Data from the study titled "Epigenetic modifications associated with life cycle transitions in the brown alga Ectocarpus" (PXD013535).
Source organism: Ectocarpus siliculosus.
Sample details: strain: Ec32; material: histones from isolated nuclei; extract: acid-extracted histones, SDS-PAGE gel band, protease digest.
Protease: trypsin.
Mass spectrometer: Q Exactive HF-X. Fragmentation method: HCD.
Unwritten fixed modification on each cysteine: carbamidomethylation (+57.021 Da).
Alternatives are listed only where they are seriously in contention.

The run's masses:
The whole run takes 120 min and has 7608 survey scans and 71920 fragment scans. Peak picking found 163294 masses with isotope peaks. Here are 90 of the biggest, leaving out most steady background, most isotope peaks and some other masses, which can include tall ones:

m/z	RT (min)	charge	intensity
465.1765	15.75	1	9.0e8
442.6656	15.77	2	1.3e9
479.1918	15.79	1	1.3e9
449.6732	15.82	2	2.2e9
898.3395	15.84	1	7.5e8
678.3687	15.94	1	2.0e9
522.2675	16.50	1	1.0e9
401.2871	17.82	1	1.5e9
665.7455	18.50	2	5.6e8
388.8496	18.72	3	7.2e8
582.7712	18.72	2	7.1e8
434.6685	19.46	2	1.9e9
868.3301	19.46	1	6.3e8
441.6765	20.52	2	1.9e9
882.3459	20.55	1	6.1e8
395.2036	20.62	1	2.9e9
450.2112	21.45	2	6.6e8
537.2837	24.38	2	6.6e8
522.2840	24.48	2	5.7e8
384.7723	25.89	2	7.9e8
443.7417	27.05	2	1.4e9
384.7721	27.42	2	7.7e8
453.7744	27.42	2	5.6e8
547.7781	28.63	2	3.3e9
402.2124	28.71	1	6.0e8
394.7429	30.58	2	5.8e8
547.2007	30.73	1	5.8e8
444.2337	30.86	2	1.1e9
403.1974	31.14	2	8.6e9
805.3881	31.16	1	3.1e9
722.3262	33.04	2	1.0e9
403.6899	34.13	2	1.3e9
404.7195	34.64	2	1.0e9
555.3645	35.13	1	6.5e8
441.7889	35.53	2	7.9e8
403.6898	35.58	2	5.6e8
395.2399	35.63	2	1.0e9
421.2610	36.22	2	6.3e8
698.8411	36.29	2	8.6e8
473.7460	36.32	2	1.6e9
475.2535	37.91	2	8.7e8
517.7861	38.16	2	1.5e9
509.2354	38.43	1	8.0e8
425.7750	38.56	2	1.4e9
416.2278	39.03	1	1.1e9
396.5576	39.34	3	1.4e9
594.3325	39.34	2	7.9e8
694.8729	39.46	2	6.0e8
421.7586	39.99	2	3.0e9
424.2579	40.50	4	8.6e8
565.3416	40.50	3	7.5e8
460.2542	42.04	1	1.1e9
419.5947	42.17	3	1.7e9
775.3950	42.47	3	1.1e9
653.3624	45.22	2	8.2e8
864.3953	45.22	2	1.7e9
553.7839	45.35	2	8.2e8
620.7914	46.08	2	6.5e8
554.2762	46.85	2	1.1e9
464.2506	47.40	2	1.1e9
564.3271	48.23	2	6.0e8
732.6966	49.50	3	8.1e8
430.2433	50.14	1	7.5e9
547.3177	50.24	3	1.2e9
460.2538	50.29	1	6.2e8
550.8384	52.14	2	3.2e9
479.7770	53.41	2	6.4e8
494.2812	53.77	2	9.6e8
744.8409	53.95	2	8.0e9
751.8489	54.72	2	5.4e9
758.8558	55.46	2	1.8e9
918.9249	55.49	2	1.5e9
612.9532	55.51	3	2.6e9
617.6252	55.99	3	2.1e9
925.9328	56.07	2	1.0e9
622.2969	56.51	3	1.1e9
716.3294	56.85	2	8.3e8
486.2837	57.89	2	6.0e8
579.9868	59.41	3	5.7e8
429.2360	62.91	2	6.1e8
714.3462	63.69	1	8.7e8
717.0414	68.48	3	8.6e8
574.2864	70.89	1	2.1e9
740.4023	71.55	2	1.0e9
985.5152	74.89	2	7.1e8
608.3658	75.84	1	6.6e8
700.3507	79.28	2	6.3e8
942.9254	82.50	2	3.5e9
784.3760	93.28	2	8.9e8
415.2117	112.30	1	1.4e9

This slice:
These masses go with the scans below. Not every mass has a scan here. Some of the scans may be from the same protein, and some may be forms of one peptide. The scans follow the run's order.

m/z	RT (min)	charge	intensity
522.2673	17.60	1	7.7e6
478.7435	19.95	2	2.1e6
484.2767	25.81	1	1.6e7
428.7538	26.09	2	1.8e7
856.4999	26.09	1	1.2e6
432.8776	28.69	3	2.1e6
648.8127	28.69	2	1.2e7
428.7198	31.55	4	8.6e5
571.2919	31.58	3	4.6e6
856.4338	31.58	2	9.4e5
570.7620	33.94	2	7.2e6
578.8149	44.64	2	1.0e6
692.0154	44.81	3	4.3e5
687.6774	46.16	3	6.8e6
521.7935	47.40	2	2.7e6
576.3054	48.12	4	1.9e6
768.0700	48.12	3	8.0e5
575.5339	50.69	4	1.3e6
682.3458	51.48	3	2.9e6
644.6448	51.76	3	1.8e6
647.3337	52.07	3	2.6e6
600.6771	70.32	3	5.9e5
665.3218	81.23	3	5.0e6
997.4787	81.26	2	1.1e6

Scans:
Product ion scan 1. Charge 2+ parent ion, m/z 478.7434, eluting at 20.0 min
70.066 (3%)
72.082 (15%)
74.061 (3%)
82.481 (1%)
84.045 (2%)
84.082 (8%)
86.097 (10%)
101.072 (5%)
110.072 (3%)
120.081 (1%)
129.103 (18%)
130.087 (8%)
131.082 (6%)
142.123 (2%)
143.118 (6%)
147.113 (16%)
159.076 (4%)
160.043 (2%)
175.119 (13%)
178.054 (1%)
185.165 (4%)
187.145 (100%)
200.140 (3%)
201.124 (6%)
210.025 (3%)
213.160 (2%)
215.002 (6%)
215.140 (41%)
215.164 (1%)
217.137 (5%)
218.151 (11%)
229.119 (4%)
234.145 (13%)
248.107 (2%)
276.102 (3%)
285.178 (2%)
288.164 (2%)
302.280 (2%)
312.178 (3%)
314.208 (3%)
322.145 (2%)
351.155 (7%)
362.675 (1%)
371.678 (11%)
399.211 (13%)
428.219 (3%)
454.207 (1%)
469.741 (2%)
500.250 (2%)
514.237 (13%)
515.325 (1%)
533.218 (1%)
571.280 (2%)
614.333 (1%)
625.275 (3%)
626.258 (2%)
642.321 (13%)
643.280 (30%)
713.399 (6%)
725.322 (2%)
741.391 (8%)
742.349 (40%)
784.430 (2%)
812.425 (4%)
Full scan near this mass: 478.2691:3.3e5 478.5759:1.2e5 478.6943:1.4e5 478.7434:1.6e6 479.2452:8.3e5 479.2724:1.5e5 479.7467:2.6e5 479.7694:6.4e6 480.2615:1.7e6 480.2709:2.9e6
Peptide call: TLVEDSHR 0.99
Fragment matches: 72.082 = immonium V, 74.061 = a1, 84.045 = immonium E-H2O, 86.097 = immonium L/I, 110.072 = immonium H, 175.119 = y1, 185.165 = LV-CO internal, 187.145 = a2, 201.124 = VE-CO internal, 213.160 = LV internal, 215.140 = b2, 229.119 = VE internal, 312.178 = y2, 314.208 = b3, 322.145 = y5++, 362.675 = y6-H2O++, 371.678 = y6++, 399.211 = y3, 428.219 = y7++, 469.741 = prec-H2O++, 514.237 = y4, 625.275 = y5-H2O, 626.258 = y5-NH3, 643.280 = y5, 725.322 = y6-NH3, 742.349 = y6

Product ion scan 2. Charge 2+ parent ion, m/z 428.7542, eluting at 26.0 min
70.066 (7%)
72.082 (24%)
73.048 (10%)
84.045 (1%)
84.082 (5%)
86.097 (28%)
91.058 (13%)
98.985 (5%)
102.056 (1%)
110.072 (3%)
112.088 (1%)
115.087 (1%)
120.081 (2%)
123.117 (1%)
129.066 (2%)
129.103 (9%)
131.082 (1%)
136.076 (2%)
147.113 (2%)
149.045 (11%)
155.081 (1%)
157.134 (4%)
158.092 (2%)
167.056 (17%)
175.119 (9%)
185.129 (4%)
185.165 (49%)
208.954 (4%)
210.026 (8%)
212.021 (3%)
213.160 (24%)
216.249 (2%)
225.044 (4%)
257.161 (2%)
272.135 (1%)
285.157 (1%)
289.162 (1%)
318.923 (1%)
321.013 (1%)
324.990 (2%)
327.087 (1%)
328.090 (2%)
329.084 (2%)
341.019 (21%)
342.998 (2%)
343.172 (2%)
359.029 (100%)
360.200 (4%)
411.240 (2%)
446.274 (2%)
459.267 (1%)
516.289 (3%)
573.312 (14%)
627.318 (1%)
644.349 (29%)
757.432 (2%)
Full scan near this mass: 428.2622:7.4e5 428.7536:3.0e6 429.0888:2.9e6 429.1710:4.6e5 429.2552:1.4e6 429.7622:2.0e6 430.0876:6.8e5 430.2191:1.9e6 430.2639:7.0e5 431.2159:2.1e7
Peptide call: VLAGGVANR 0.99
Fragment matches: 72.082 = immonium V, 86.097 = immonium L/I, 112.088 = immonium R-NH3, 129.066 = AG internal, 157.134 = LA-CO internal, 158.092 = y1-NH3, 175.119 = y1, 185.129 = LA internal, 185.165 = a2, 213.160 = b2, 272.135 = y2-NH3, 285.157 = VAN internal, 289.162 = y2, 343.172 = y3-NH3, 360.200 = y3, 459.267 = y4, 516.289 = y5, 573.312 = y6, 627.318 = y7-NH3, 644.349 = y7, 757.432 = y8

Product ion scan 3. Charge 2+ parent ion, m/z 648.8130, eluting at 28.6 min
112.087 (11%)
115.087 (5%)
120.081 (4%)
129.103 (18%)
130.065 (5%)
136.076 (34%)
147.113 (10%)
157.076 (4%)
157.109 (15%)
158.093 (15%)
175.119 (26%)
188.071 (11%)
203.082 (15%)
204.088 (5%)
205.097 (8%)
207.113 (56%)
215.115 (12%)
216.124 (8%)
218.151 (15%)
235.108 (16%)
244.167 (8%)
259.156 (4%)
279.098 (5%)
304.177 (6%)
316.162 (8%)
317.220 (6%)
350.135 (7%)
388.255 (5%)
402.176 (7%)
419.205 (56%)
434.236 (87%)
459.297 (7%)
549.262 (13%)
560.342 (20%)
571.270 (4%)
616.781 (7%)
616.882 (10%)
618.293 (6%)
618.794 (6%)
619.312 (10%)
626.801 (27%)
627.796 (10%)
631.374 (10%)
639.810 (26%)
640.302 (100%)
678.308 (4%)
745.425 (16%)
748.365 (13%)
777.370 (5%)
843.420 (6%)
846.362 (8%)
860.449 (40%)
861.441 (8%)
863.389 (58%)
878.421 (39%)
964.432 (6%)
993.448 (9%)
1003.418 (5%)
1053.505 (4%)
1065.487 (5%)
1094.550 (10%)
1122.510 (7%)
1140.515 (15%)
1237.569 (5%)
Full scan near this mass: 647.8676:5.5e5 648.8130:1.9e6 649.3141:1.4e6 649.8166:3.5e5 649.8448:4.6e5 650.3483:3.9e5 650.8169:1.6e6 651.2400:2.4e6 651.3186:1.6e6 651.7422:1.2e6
Peptide call: RFDTVEDTTGR 0.99
Fragment matches: 112.087 = immonium R-NH3, 120.081 = immonium F, 157.109 = y1-H2O, 158.093 = y1-NH3, 175.119 = y1, 215.115 = y2-NH3, 304.177 = b2, 316.162 = y3-NH3, 402.176 = b3-NH3, 419.205 = b3, 434.236 = y4, 549.262 = y5, 619.312 = b5, 639.810 = prec-H2O++, 640.302 = prec-NH3++, 678.308 = y6, 748.365 = b6, 777.370 = y7, 846.362 = b7-NH3, 863.389 = b7, 878.421 = y8, 964.432 = b8, 993.448 = y9, 1065.487 = b9, 1122.510 = b10, 1140.515 = y10

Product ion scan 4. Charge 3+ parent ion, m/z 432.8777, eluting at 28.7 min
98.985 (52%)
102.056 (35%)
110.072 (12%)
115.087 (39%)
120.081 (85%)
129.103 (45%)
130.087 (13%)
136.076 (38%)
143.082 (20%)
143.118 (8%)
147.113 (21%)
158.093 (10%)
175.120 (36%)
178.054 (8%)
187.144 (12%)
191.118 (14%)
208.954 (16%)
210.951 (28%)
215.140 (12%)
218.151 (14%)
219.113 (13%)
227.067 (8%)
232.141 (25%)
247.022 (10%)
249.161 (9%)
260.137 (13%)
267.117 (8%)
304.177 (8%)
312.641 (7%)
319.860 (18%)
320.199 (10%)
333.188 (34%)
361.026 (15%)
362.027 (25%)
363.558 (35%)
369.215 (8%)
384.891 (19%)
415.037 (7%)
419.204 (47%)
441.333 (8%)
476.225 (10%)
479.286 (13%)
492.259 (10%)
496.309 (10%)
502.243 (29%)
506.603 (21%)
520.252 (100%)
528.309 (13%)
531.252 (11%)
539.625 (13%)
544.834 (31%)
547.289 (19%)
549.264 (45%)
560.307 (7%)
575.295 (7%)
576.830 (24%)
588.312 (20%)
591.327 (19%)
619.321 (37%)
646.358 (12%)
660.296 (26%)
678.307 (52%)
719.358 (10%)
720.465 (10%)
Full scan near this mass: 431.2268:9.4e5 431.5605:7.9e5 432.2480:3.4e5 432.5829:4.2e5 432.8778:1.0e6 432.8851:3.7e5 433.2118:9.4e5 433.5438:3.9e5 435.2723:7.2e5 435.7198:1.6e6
Same neutral mass as scan 3, at another charge and at about the same time. Recurring here: scan 3's b2, b3, b5, y1, y5 and y6.
Peptide call: RFDTVEDTTGR 0.99
Fragment matches: 102.056 = immonium E, 120.081 = immonium F, 158.093 = y1-NH3, 175.120 = y1, 232.141 = y2, 304.177 = b2, 333.188 = y3, 419.204 = b3, 492.259 = a4, 502.243 = b4-H2O, 520.252 = b4, 531.252 = y5-H2O, 549.264 = y5, 591.327 = a5, 619.321 = b5, 660.296 = y6-H2O, 678.307 = y6

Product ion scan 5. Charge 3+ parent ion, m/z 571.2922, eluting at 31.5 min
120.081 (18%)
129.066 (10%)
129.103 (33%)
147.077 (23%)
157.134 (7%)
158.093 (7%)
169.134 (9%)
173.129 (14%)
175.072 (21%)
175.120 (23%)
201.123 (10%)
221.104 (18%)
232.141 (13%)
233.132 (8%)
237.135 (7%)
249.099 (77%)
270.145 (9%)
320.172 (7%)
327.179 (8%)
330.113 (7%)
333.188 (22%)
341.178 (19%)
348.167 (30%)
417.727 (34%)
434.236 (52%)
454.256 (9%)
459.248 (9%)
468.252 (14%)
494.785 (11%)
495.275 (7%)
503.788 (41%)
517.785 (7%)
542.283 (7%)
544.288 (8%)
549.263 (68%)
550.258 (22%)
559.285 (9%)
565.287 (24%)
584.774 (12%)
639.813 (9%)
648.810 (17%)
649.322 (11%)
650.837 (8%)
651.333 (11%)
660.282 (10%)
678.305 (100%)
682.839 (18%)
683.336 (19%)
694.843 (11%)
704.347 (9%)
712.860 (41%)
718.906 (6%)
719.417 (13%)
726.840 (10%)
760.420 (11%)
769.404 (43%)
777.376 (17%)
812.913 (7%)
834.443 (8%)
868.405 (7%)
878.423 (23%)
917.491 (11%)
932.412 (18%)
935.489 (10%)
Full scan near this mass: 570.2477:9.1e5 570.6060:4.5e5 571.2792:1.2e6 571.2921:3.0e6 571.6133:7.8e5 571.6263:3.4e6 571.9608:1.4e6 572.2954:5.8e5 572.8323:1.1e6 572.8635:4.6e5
Compared with scan 3, this peptide measures about 415.24 Da heavier. Recurring here: that scan's y1, y4, y5, y6, y7 and y8. Shifted by that mass: scan 3's b2 to 719.417 (b6 here), b3 to 834.443 (b7 here).
Peptide call: SSLKRFDTVEDTTGR 0.99
Fragment matches: 120.081 = immonium F, 147.077 = a2, 158.093 = y1-NH3, 173.129 = SL-CO internal, 175.072 = b2, 175.120 = y1, 201.123 = SL internal, 232.141 = y2, 270.145 = b3-H2O, 333.188 = y3, 417.727 = b7++, 434.236 = y4, 459.248 = b8-H2O++, 468.252 = b8++, 517.785 = b9++, 542.283 = y14+++, 549.263 = y5, 565.287 = prec-H2O+++, 648.810 = y11++, 678.305 = y6, 704.347 = y12-NH3++, 712.860 = y12++, 719.417 = b6, 769.404 = y13++, 777.376 = y7, 812.913 = y14++, 834.443 = b7, 878.423 = y8, 917.491 = b8-H2O, 935.489 = b8

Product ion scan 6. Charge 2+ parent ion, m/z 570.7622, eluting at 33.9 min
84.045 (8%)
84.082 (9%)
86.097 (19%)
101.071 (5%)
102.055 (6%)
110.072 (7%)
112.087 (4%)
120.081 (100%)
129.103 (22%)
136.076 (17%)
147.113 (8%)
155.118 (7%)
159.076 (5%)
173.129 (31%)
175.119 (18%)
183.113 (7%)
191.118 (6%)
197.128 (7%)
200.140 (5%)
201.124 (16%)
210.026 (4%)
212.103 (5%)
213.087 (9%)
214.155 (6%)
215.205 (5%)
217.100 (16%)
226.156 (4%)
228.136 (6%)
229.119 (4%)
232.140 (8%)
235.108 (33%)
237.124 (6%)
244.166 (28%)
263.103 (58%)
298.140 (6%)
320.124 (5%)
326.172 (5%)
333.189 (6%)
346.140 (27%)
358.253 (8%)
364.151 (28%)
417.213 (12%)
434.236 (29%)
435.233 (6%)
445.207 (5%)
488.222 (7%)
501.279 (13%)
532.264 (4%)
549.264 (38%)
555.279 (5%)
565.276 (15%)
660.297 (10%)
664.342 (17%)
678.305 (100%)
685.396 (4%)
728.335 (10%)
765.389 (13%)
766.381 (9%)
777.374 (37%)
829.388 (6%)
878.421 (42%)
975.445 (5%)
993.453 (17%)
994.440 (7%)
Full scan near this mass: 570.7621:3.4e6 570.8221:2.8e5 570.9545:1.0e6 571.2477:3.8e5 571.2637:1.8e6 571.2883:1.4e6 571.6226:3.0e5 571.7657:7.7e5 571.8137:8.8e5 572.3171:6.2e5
Compared with scan 4, this peptide measures about 156.10 Da lighter. The peaks in common include that scan's y1, y2, y3, y5 and y6. Moved by the same mass: scan 4's b3 to 263.103 (b2 here), b4 to 364.151 (b3 here).
Peptide call: FDTVEDTTGR 0.99
Fragment matches: 84.045 = immonium E-H2O, 102.055 = immonium E, 112.087 = immonium R-NH3, 120.081 = immonium F, 159.076 = TG internal, 173.129 = TV-CO internal, 175.119 = y1, 183.113 = TV-H2O internal, 201.124 = TV internal, 229.119 = VE internal, 232.140 = y2, 235.108 = a2, 263.103 = b2, 333.189 = y3, 346.140 = b3-H2O, 364.151 = b3, 417.213 = y4-NH3, 434.236 = y4, 445.207 = b4-H2O, 488.222 = y9-H2O++, 549.264 = y5, 660.297 = y6-H2O, 678.305 = y6, 777.374 = y7, 878.421 = y8, 975.445 = y9-H2O, 993.453 = y9

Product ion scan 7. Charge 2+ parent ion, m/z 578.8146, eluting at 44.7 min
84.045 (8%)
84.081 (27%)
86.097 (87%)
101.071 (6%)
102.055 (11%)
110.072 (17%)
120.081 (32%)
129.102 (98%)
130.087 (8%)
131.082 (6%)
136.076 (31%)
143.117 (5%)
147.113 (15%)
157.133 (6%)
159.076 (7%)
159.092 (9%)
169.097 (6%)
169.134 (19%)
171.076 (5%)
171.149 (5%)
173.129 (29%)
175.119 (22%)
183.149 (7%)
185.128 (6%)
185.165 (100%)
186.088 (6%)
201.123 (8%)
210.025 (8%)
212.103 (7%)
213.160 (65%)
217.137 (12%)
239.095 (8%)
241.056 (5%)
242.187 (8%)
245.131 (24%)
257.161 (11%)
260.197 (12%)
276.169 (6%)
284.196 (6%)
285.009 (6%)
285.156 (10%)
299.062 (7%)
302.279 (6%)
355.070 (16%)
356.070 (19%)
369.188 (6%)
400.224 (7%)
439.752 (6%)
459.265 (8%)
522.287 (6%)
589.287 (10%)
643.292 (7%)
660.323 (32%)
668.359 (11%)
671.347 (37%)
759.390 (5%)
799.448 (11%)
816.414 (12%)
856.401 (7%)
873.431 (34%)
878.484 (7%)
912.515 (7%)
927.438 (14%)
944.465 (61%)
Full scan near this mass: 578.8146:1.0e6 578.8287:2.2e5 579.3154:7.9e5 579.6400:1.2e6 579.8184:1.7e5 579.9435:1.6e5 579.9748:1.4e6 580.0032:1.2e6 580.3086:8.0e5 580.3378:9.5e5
Relative to scan 2, the neutral mass is about 300.12 Da heavier. Shared peaks include scan 2's b2. Shifted by that mass: that scan's y2 to 589.287 (y4 here), y3 to 660.323 (y5 here), y4 to 759.390 (y6 here), y5 to 816.414 (y7 here), y6 to 873.431 (y8 here).
Peptide call: VLAGGVANRWN 0.99
Fragment matches: 86.097 = immonium L/I, 157.133 = LA-CO internal, 159.092 = immonium W, 185.128 = LA internal, 185.165 = a2, 186.088 = AN internal, 213.160 = b2, 284.196 = b3, 285.156 = VAN internal, 589.287 = y4, 643.292 = y5-NH3, 660.323 = y5, 759.390 = y6, 816.414 = y7, 856.401 = y8-NH3, 873.431 = y8, 927.438 = y9-NH3, 944.465 = y9

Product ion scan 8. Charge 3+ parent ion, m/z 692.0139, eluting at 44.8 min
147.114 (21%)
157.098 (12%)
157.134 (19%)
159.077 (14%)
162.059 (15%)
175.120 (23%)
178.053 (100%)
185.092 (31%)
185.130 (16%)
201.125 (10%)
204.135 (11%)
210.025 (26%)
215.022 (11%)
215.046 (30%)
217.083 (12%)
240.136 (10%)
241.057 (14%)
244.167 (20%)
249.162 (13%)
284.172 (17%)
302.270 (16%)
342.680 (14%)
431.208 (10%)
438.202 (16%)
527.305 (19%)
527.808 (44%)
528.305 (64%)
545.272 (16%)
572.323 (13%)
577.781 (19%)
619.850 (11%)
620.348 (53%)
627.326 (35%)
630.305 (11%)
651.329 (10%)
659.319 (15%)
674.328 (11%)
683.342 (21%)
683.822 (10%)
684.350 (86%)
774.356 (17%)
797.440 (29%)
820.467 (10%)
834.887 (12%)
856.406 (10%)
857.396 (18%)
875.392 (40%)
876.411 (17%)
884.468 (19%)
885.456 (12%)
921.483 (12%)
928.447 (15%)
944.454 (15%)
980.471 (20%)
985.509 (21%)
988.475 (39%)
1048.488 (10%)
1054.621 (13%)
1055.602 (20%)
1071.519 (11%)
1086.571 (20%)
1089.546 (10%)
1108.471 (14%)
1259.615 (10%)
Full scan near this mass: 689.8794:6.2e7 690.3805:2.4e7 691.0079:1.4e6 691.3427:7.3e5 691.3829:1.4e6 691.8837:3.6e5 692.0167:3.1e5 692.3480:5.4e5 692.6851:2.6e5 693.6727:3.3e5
Peptide call: K[Methyl]AVDACDTLTTSLGPVM[Oxidation]HK 0.99
Fragment matches: 147.114 = y1, 284.172 = y2, 342.680 = y6++, 431.208 = y3, 438.202 = b8++, 545.272 = b10++, 627.326 = y5, 630.305 = b12-H2O++, 659.319 = b6, 684.350 = y6, 774.356 = b7, 797.440 = y7, 820.467 = y8-CH4SO, 857.396 = b8-H2O, 875.392 = b8, 884.468 = y8, 985.509 = y9, 988.475 = b9, 1071.519 = b10-H2O, 1086.571 = y10, 1089.546 = b10, 1259.615 = b12-H2O

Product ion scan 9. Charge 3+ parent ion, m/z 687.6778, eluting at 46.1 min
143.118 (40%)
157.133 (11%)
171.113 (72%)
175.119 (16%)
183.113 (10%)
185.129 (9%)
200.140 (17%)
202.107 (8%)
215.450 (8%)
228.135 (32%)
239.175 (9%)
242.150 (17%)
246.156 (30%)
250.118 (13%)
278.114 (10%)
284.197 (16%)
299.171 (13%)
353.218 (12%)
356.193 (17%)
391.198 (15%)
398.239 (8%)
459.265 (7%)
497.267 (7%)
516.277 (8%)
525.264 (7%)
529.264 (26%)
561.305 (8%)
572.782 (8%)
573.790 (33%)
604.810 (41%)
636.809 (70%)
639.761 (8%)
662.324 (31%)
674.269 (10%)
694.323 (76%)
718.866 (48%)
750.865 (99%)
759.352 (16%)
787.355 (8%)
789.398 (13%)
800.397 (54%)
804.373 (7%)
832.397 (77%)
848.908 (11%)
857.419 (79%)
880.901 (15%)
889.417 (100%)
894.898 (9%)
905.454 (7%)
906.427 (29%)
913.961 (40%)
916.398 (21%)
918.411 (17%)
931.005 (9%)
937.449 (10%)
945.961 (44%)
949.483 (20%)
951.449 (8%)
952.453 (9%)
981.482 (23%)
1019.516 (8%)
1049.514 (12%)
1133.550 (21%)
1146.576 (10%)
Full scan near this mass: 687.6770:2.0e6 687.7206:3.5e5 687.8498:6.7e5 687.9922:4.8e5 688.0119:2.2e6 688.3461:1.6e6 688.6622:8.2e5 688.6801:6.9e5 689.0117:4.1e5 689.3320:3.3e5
Peptide call: VALNYLDSQPRPGQM[Oxidation]EAR 0.99
Fragment matches: 143.118 = a2, 157.133 = AL-CO internal, 171.113 = b2, 175.119 = y1, 185.129 = AL internal, 200.140 = LN-CO internal, 228.135 = LN internal, 246.156 = y2, 250.118 = NY-CO internal, 278.114 = NY internal, 284.197 = b3, 299.171 = ALN internal, 391.198 = LNY internal, 398.239 = b4, 497.267 = y9-CH4SO++, 529.264 = y9++, 561.305 = b5, 604.810 = y11-CH4SO++, 636.809 = y11++, 662.324 = y12-CH4SO++, 694.323 = y12++, 718.866 = y13-CH4SO++, 750.865 = y13++, 800.397 = y14-CH4SO++, 804.373 = y7, 832.397 = y14++, 857.419 = y15-CH4SO++, 880.901 = y15-NH3++, 889.417 = y15++, 913.961 = y16-CH4SO++, 937.449 = y16-NH3++, 945.961 = y16++, 949.483 = y17-CH4SO++, 981.482 = y17++
Another precursor seems to contribute: LQNIFTMGHGTR, 2+, precursor 687.85. Ions: 242.150 = b2, 356.193 = b3, 759.352 = y7, 905.454 = b8, 906.427 = y8, 1019.516 = y9, 1133.550 = y10

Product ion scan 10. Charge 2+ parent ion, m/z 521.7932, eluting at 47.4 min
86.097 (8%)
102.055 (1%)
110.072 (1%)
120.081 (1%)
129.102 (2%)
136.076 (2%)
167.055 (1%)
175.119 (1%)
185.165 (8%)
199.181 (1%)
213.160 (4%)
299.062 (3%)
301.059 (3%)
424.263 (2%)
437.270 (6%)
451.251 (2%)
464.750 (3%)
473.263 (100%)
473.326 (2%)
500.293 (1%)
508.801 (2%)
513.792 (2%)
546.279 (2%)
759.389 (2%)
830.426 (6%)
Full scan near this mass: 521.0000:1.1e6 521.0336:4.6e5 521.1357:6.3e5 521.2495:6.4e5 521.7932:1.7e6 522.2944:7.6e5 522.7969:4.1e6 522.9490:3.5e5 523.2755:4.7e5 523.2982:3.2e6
Against scan 7, the neutral mass is about 114.04 Da lighter. The peaks in common include scan 7's b2. Shifted by that mass: that scan's y5 to 546.279 (y4 here), y8 to 759.389 (y7 here), y9 to 830.426 (y8 here).
Peptide call: VLAGGVANRW 0.75
Fragment matches: 86.097 = immonium L/I, 185.165 = a2, 213.160 = b2, 546.279 = y4, 759.389 = y7, 830.426 = y8

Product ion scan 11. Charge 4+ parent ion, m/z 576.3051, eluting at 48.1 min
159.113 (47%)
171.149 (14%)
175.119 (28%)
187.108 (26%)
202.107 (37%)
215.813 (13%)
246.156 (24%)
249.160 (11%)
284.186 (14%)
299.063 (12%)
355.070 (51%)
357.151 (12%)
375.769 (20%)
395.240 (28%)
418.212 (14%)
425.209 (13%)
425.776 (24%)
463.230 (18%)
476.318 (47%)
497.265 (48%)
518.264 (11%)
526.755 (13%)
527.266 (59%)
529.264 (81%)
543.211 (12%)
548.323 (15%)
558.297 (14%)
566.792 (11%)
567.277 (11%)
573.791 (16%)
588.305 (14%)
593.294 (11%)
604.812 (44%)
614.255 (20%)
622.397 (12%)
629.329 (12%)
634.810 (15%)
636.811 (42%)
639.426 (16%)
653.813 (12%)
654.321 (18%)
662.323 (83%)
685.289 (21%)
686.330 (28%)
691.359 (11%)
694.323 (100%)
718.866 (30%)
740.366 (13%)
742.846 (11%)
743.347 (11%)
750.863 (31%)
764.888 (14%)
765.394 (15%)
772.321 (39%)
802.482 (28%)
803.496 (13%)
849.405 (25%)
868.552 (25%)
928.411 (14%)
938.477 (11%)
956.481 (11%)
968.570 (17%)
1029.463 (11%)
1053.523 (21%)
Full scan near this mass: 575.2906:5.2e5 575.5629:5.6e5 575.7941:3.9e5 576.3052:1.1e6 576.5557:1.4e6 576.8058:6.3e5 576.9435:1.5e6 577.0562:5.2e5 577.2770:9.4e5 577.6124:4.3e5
Relative to scan 9, this peptide measures about 241.18 Da heavier. Shared peaks include that scan's y1, y2, y9++, y11++, y12++ and y13++. Moved by the same mass: that scan's b5 to 802.482 (b7 here).
Peptide call: LKVALNYLDSQPRPGQM[Oxidation]EAR 0.90
Fragment matches: 175.119 = y1, 246.156 = y2, 497.265 = y9-CH4SO++, 529.264 = y9++, 593.294 = y10++, 604.812 = y11-CH4SO++, 622.397 = b6-NH3, 636.811 = y11++, 662.323 = y12-CH4SO++, 694.323 = y12++, 718.866 = y13-CH4SO++, 740.366 = y7-CH4SO, 750.863 = y13++, 802.482 = b7

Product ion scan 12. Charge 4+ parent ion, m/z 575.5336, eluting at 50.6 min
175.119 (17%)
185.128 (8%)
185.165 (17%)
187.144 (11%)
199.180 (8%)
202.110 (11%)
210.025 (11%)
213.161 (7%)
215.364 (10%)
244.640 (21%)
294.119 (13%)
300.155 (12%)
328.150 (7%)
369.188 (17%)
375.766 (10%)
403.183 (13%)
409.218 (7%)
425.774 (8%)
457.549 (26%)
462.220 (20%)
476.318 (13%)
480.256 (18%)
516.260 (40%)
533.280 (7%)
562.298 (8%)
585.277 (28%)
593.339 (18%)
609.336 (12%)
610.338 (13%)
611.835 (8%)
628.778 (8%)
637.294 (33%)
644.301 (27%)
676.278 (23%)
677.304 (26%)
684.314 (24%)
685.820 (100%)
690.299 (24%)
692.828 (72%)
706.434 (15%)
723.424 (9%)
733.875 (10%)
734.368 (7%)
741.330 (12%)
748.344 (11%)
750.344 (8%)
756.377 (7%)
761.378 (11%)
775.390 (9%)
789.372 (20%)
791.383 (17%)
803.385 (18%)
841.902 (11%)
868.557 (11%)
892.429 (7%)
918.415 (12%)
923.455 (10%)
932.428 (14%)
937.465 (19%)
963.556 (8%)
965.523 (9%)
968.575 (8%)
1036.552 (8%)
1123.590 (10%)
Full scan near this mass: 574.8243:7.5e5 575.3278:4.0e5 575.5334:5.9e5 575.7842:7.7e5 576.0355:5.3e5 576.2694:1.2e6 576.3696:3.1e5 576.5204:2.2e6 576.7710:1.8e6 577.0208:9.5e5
Peptide call: HAHGLTTDDEVCEKLIAYAR 0.99
Fragment matches: 175.119 = y1, 300.155 = b6-H2O++, 328.150 = b3-H2O, 403.183 = b4, 409.218 = y3, 480.256 = y4, 516.260 = b5, 562.298 = y9++, 593.339 = y5, 611.835 = y10++, 706.434 = y6, 733.875 = y12++, 791.383 = y13++, 841.902 = y14++, 892.429 = y15++, 963.556 = y8, 1123.590 = y9

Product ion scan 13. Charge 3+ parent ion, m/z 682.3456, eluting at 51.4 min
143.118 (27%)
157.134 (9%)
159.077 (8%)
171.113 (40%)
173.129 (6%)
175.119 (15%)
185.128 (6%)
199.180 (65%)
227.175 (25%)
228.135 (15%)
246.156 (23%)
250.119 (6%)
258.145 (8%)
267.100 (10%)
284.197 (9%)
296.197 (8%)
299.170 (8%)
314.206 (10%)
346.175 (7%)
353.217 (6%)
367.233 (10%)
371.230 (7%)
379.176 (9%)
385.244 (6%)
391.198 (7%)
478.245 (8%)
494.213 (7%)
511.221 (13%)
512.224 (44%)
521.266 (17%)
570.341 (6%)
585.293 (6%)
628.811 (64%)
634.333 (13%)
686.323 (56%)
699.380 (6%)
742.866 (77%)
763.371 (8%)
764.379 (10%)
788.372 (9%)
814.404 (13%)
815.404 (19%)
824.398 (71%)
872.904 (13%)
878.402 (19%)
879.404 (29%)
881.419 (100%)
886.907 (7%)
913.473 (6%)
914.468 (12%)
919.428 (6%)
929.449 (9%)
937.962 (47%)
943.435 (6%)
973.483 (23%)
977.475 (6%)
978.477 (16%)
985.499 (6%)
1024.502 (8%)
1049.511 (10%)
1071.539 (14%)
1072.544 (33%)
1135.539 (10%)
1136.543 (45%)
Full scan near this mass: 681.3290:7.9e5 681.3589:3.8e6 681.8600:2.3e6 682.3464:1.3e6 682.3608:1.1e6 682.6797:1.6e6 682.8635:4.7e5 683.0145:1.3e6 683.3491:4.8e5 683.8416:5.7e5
Compared with scan 9, this peptide measures about 16.00 Da lighter. Shared peaks include that scan's b2, b3, y1 and y2. Moved by the same mass, divided by the ion's charge: that scan's y7 to 788.372, y9++ to 521.266, y11++ to 628.811, y12++ to 686.323, y13++ to 742.866.
Peptide call: VALNYLDSQPRPGQMEAR 0.99
Fragment matches: 143.118 = a2, 157.134 = AL-CO internal, 171.113 = b2, 175.119 = y1, 185.128 = AL internal, 228.135 = LN internal, 246.156 = y2, 284.197 = b3, 299.170 = ALN internal, 391.198 = LNY internal, 521.266 = y9++, 585.293 = y10++, 628.811 = y11++, 686.323 = y12++, 742.866 = y13++, 788.372 = y7, 824.398 = y14++, 872.904 = y15-NH3++, 881.419 = y15++, 929.449 = y16-NH3++, 937.962 = y16++, 973.483 = y17++, 1024.502 = y9-NH3

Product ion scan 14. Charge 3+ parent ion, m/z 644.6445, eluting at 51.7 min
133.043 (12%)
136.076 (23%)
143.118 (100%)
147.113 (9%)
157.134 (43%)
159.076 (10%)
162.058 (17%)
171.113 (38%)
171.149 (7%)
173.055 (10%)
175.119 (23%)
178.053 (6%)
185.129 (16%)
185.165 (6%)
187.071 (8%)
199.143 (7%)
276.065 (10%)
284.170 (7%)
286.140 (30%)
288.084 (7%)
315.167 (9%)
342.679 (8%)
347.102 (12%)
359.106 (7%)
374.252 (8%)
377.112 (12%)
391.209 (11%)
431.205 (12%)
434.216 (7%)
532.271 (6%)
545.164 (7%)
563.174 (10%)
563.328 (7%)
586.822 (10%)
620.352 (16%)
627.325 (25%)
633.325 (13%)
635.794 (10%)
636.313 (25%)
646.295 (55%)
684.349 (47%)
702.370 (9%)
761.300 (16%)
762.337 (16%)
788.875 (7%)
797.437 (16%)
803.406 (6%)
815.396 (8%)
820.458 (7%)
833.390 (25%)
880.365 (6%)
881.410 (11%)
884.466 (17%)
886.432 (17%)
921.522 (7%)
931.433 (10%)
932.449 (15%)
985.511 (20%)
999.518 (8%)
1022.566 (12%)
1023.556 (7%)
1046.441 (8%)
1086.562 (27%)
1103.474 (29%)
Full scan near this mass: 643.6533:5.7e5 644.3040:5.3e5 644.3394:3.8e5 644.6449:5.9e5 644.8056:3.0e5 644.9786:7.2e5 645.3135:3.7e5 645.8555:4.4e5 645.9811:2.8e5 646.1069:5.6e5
Compared with scan 8, this peptide measures about 142.11 Da lighter. The peaks in common include that scan's y3, y5, y6, y6++, y7, y8, y9 and y10.
Peptide call: AVDACDTLTTSLGPVM[Oxidation]HK 0.99
Fragment matches: 133.043 = immonium C(cam), 143.118 = a2, 147.113 = y1, 171.113 = b2, 284.170 = y2, 286.140 = b3, 342.679 = y6++, 347.102 = DAC internal, 377.112 = CDT internal, 431.205 = y3, 563.328 = y5-CH4SO, 620.352 = y6-CH4SO, 627.325 = y5, 684.349 = y6, 797.437 = y7, 881.410 = y16++, 884.466 = y8, 985.511 = y9, 1022.566 = y10-CH4SO, 1086.562 = y10

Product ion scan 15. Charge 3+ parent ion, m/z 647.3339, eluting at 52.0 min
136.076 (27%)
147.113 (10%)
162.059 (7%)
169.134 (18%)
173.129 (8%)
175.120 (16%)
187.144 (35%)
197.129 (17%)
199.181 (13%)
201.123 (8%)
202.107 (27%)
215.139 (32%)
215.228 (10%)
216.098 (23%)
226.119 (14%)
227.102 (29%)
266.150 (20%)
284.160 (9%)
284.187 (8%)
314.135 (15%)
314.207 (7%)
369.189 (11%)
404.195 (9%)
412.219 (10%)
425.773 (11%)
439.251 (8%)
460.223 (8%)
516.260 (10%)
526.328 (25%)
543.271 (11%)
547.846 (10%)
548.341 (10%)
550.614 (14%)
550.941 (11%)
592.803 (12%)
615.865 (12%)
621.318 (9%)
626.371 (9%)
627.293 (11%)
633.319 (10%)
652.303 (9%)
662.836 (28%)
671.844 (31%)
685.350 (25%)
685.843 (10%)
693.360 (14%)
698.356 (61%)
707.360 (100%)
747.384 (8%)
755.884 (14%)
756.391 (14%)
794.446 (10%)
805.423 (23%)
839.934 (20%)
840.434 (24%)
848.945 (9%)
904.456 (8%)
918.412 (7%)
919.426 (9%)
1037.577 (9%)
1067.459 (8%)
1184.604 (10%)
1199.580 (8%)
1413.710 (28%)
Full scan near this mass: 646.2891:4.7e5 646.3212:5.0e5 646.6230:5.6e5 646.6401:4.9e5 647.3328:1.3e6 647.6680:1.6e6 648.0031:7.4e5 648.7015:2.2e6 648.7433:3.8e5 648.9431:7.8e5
Peptide call: TLVEDSHRFVGTAPVSQP 0.99
Fragment matches: 187.144 = a2, 197.129 = b2-H2O, 215.139 = b2, 216.098 = SQ internal, 226.119 = y2-H2O, 227.102 = y2-NH3, 266.150 = PVS-H2O internal, 284.160 = PVS internal, 314.135 = y3-NH3, 314.207 = b3, 412.219 = y4-H2O, 543.271 = b9++, 592.803 = b10++, 621.318 = b11++, 627.293 = b6-H2O, 662.836 = b12-H2O++, 671.844 = b12++, 698.356 = b13-H2O++, 707.360 = b13++, 747.384 = b14-NH3++, 755.884 = b14++, 756.391 = y8, 805.423 = b15++, 839.934 = b16-H2O++, 840.434 = b16-NH3++, 848.945 = b16++, 904.456 = b17-NH3++, 1184.604 = b10, 1413.710 = b13

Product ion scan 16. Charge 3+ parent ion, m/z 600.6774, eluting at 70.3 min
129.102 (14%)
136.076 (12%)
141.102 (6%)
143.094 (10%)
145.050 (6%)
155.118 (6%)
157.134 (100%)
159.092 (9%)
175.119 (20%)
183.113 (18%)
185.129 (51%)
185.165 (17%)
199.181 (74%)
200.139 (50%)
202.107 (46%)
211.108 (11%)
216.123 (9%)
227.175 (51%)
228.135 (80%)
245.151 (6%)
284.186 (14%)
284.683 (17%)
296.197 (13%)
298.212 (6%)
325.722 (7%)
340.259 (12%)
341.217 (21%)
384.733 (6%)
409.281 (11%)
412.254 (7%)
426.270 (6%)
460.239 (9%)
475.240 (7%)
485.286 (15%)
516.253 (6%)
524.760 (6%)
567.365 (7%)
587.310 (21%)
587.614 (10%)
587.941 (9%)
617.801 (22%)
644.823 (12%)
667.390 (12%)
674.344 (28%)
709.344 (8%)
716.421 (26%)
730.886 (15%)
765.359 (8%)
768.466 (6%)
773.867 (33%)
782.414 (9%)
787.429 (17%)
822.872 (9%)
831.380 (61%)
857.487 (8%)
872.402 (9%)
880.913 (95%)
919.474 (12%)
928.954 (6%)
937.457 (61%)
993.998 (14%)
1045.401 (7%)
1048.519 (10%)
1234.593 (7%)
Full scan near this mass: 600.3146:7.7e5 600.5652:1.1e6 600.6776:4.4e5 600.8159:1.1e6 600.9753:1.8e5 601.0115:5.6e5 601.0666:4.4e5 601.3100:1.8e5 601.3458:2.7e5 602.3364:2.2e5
Peptide call: LLLILWEHDHEIIR 0.99
Fragment matches: 159.092 = immonium W, 175.119 = y1, 199.181 = a2, 227.175 = b2, 340.259 = b3, 460.239 = y7++, 516.253 = y8-NH3++, 524.760 = y8++, 617.801 = y9++, 667.390 = y5, 674.344 = y10++, 730.886 = y11++, 782.414 = y6, 787.429 = y12++, 919.474 = y7, 1048.519 = y8, 1234.593 = y9
Another precursor seems to contribute: AILNIIVDEEDREGDKINWR, 4+, precursor 600.31. Ions: 185.129 = b2, 298.212 = b3, 412.254 = b4, 475.240 = y3, 716.421 = y5

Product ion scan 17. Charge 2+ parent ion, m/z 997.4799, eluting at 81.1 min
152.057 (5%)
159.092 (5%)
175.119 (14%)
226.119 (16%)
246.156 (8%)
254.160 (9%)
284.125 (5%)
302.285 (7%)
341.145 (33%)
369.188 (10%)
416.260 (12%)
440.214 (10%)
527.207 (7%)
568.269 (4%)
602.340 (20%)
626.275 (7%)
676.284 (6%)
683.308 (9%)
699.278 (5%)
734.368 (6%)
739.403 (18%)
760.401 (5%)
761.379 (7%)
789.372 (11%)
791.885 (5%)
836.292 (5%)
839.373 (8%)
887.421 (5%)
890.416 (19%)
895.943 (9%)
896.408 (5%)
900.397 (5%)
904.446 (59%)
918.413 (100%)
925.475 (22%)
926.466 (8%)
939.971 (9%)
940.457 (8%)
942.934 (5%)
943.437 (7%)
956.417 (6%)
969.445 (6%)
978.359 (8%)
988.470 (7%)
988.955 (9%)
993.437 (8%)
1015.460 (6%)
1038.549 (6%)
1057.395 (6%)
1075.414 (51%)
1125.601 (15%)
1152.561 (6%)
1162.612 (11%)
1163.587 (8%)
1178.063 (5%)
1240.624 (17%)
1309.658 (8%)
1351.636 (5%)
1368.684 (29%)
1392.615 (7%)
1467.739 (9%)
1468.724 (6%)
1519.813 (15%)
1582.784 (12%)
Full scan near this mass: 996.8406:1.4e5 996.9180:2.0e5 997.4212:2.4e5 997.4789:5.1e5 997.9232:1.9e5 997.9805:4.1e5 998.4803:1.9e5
Peptide call: DAPQDVQDSIWHWAVAR 0.99
Fragment matches: 159.092 = immonium W, 175.119 = y1, 226.119 = PQ internal, 246.156 = y2, 284.125 = b3, 341.145 = PQD internal, 416.260 = y4, 440.214 = PQDV internal, 527.207 = b5, 568.269 = PQDVQ internal, 602.340 = y5, 626.275 = b6, 734.368 = y12++, 739.403 = y6, 791.885 = y13++, 895.943 = y15-NH3++, 904.446 = y15++, 925.475 = y7, 939.971 = y16++, 988.470 = prec-H2O++, 988.955 = prec-NH3++, 1038.549 = y8, 1125.601 = y9, 1240.624 = y10, 1351.636 = y11-NH3, 1368.684 = y11, 1392.615 = b12, 1467.739 = y12, 1582.784 = y13

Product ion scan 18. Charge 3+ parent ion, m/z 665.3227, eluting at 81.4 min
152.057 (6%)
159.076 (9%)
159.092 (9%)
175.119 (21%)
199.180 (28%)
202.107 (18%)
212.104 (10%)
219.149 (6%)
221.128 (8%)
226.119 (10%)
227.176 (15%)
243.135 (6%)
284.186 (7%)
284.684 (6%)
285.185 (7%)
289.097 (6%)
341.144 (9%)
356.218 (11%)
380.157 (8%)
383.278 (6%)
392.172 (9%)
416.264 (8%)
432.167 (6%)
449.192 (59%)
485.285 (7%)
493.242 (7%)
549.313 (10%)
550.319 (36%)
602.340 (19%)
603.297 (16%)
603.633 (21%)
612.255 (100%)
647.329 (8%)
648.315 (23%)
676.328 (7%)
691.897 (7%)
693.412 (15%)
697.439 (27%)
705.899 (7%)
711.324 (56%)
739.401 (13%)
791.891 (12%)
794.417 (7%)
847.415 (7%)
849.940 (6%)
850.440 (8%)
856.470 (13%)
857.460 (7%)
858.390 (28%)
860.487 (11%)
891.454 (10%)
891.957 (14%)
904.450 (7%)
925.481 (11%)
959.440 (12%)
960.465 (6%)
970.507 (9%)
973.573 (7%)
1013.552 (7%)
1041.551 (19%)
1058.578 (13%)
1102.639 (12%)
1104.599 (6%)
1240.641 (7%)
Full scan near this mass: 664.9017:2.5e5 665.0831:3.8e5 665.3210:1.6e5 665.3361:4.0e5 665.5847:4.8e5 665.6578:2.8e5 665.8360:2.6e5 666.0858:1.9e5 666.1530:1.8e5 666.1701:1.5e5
Same neutral mass as scan 17, in a different charge state and at about the same time. Shared peaks include scan 17's y1, y4, y5, y6, y7, y10, y13++ and y15++.
Peptide call: DAPQDVQDSIWHWAVAR 0.90
Fragment matches: 159.076 = a2, 159.092 = immonium W, 175.119 = y1, 416.264 = y4, 602.340 = y5, 676.328 = y11-NH3++, 739.401 = y6, 791.891 = y13++, 847.415 = y14-NH3++, 904.450 = y15++, 925.481 = y7, 1240.641 = y10

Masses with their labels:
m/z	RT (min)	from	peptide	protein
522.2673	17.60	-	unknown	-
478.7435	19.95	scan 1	TLVEDSHR	MPDH1
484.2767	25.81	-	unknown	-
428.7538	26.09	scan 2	VLAGGVANR	MPDH1
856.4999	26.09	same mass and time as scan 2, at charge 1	VLAGGVANR	MPDH1
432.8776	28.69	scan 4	RFDTVEDTTGR	MPDH1
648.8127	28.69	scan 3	RFDTVEDTTGR	MPDH1
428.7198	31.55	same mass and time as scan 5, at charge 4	SSLKRFDTVEDTTGR	MPDH1
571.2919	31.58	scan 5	SSLKRFDTVEDTTGR	MPDH1
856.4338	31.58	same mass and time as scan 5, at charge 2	SSLKRFDTVEDTTGR	MPDH1
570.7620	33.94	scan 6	FDTVEDTTGR	MPDH1
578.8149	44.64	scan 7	VLAGGVANRWN	MPDH1
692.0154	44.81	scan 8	K[Methyl]AVDACDTLTTSLGPVM[Oxidation]HK	MPDH1
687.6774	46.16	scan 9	VALNYLDSQPRPGQM[Oxidation]EAR	MPDH1
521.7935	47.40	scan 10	VLAGGVANRW (uncertain)	MPDH1, if the peptide is right
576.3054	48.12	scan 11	LKVALNYLDSQPRPGQM[Oxidation]EAR	MPDH1
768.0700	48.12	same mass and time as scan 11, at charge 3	LKVALNYLDSQPRPGQM[Oxidation]EAR	MPDH1
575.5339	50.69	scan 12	HAHGLTTDDEVCEKLIAYAR	MPDH1
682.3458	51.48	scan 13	VALNYLDSQPRPGQMEAR	MPDH1
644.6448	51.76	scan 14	AVDACDTLTTSLGPVM[Oxidation]HK	MPDH1
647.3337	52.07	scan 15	TLVEDSHRFVGTAPVSQP	MPDH1
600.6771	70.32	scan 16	LLLILWEHDHEIIR	MPDH1
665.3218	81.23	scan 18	DAPQDVQDSIWHWAVAR	MPDH1
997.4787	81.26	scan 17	DAPQDVQDSIWHWAVAR	MPDH1

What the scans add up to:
- Scans 1, 2, 3, 4, 5, 6, 7, 8, 9, 11, 12, 13, 14, 15, 16, 17 and 18: 14 peptides of Mannitol 1-phosphate dehydrogenase (MPDH1, D7FMJ8). These scans cover residues 233-251, 392-468, 471-490 and 508-525 of its 525 residues. Scan 10 may belong here too.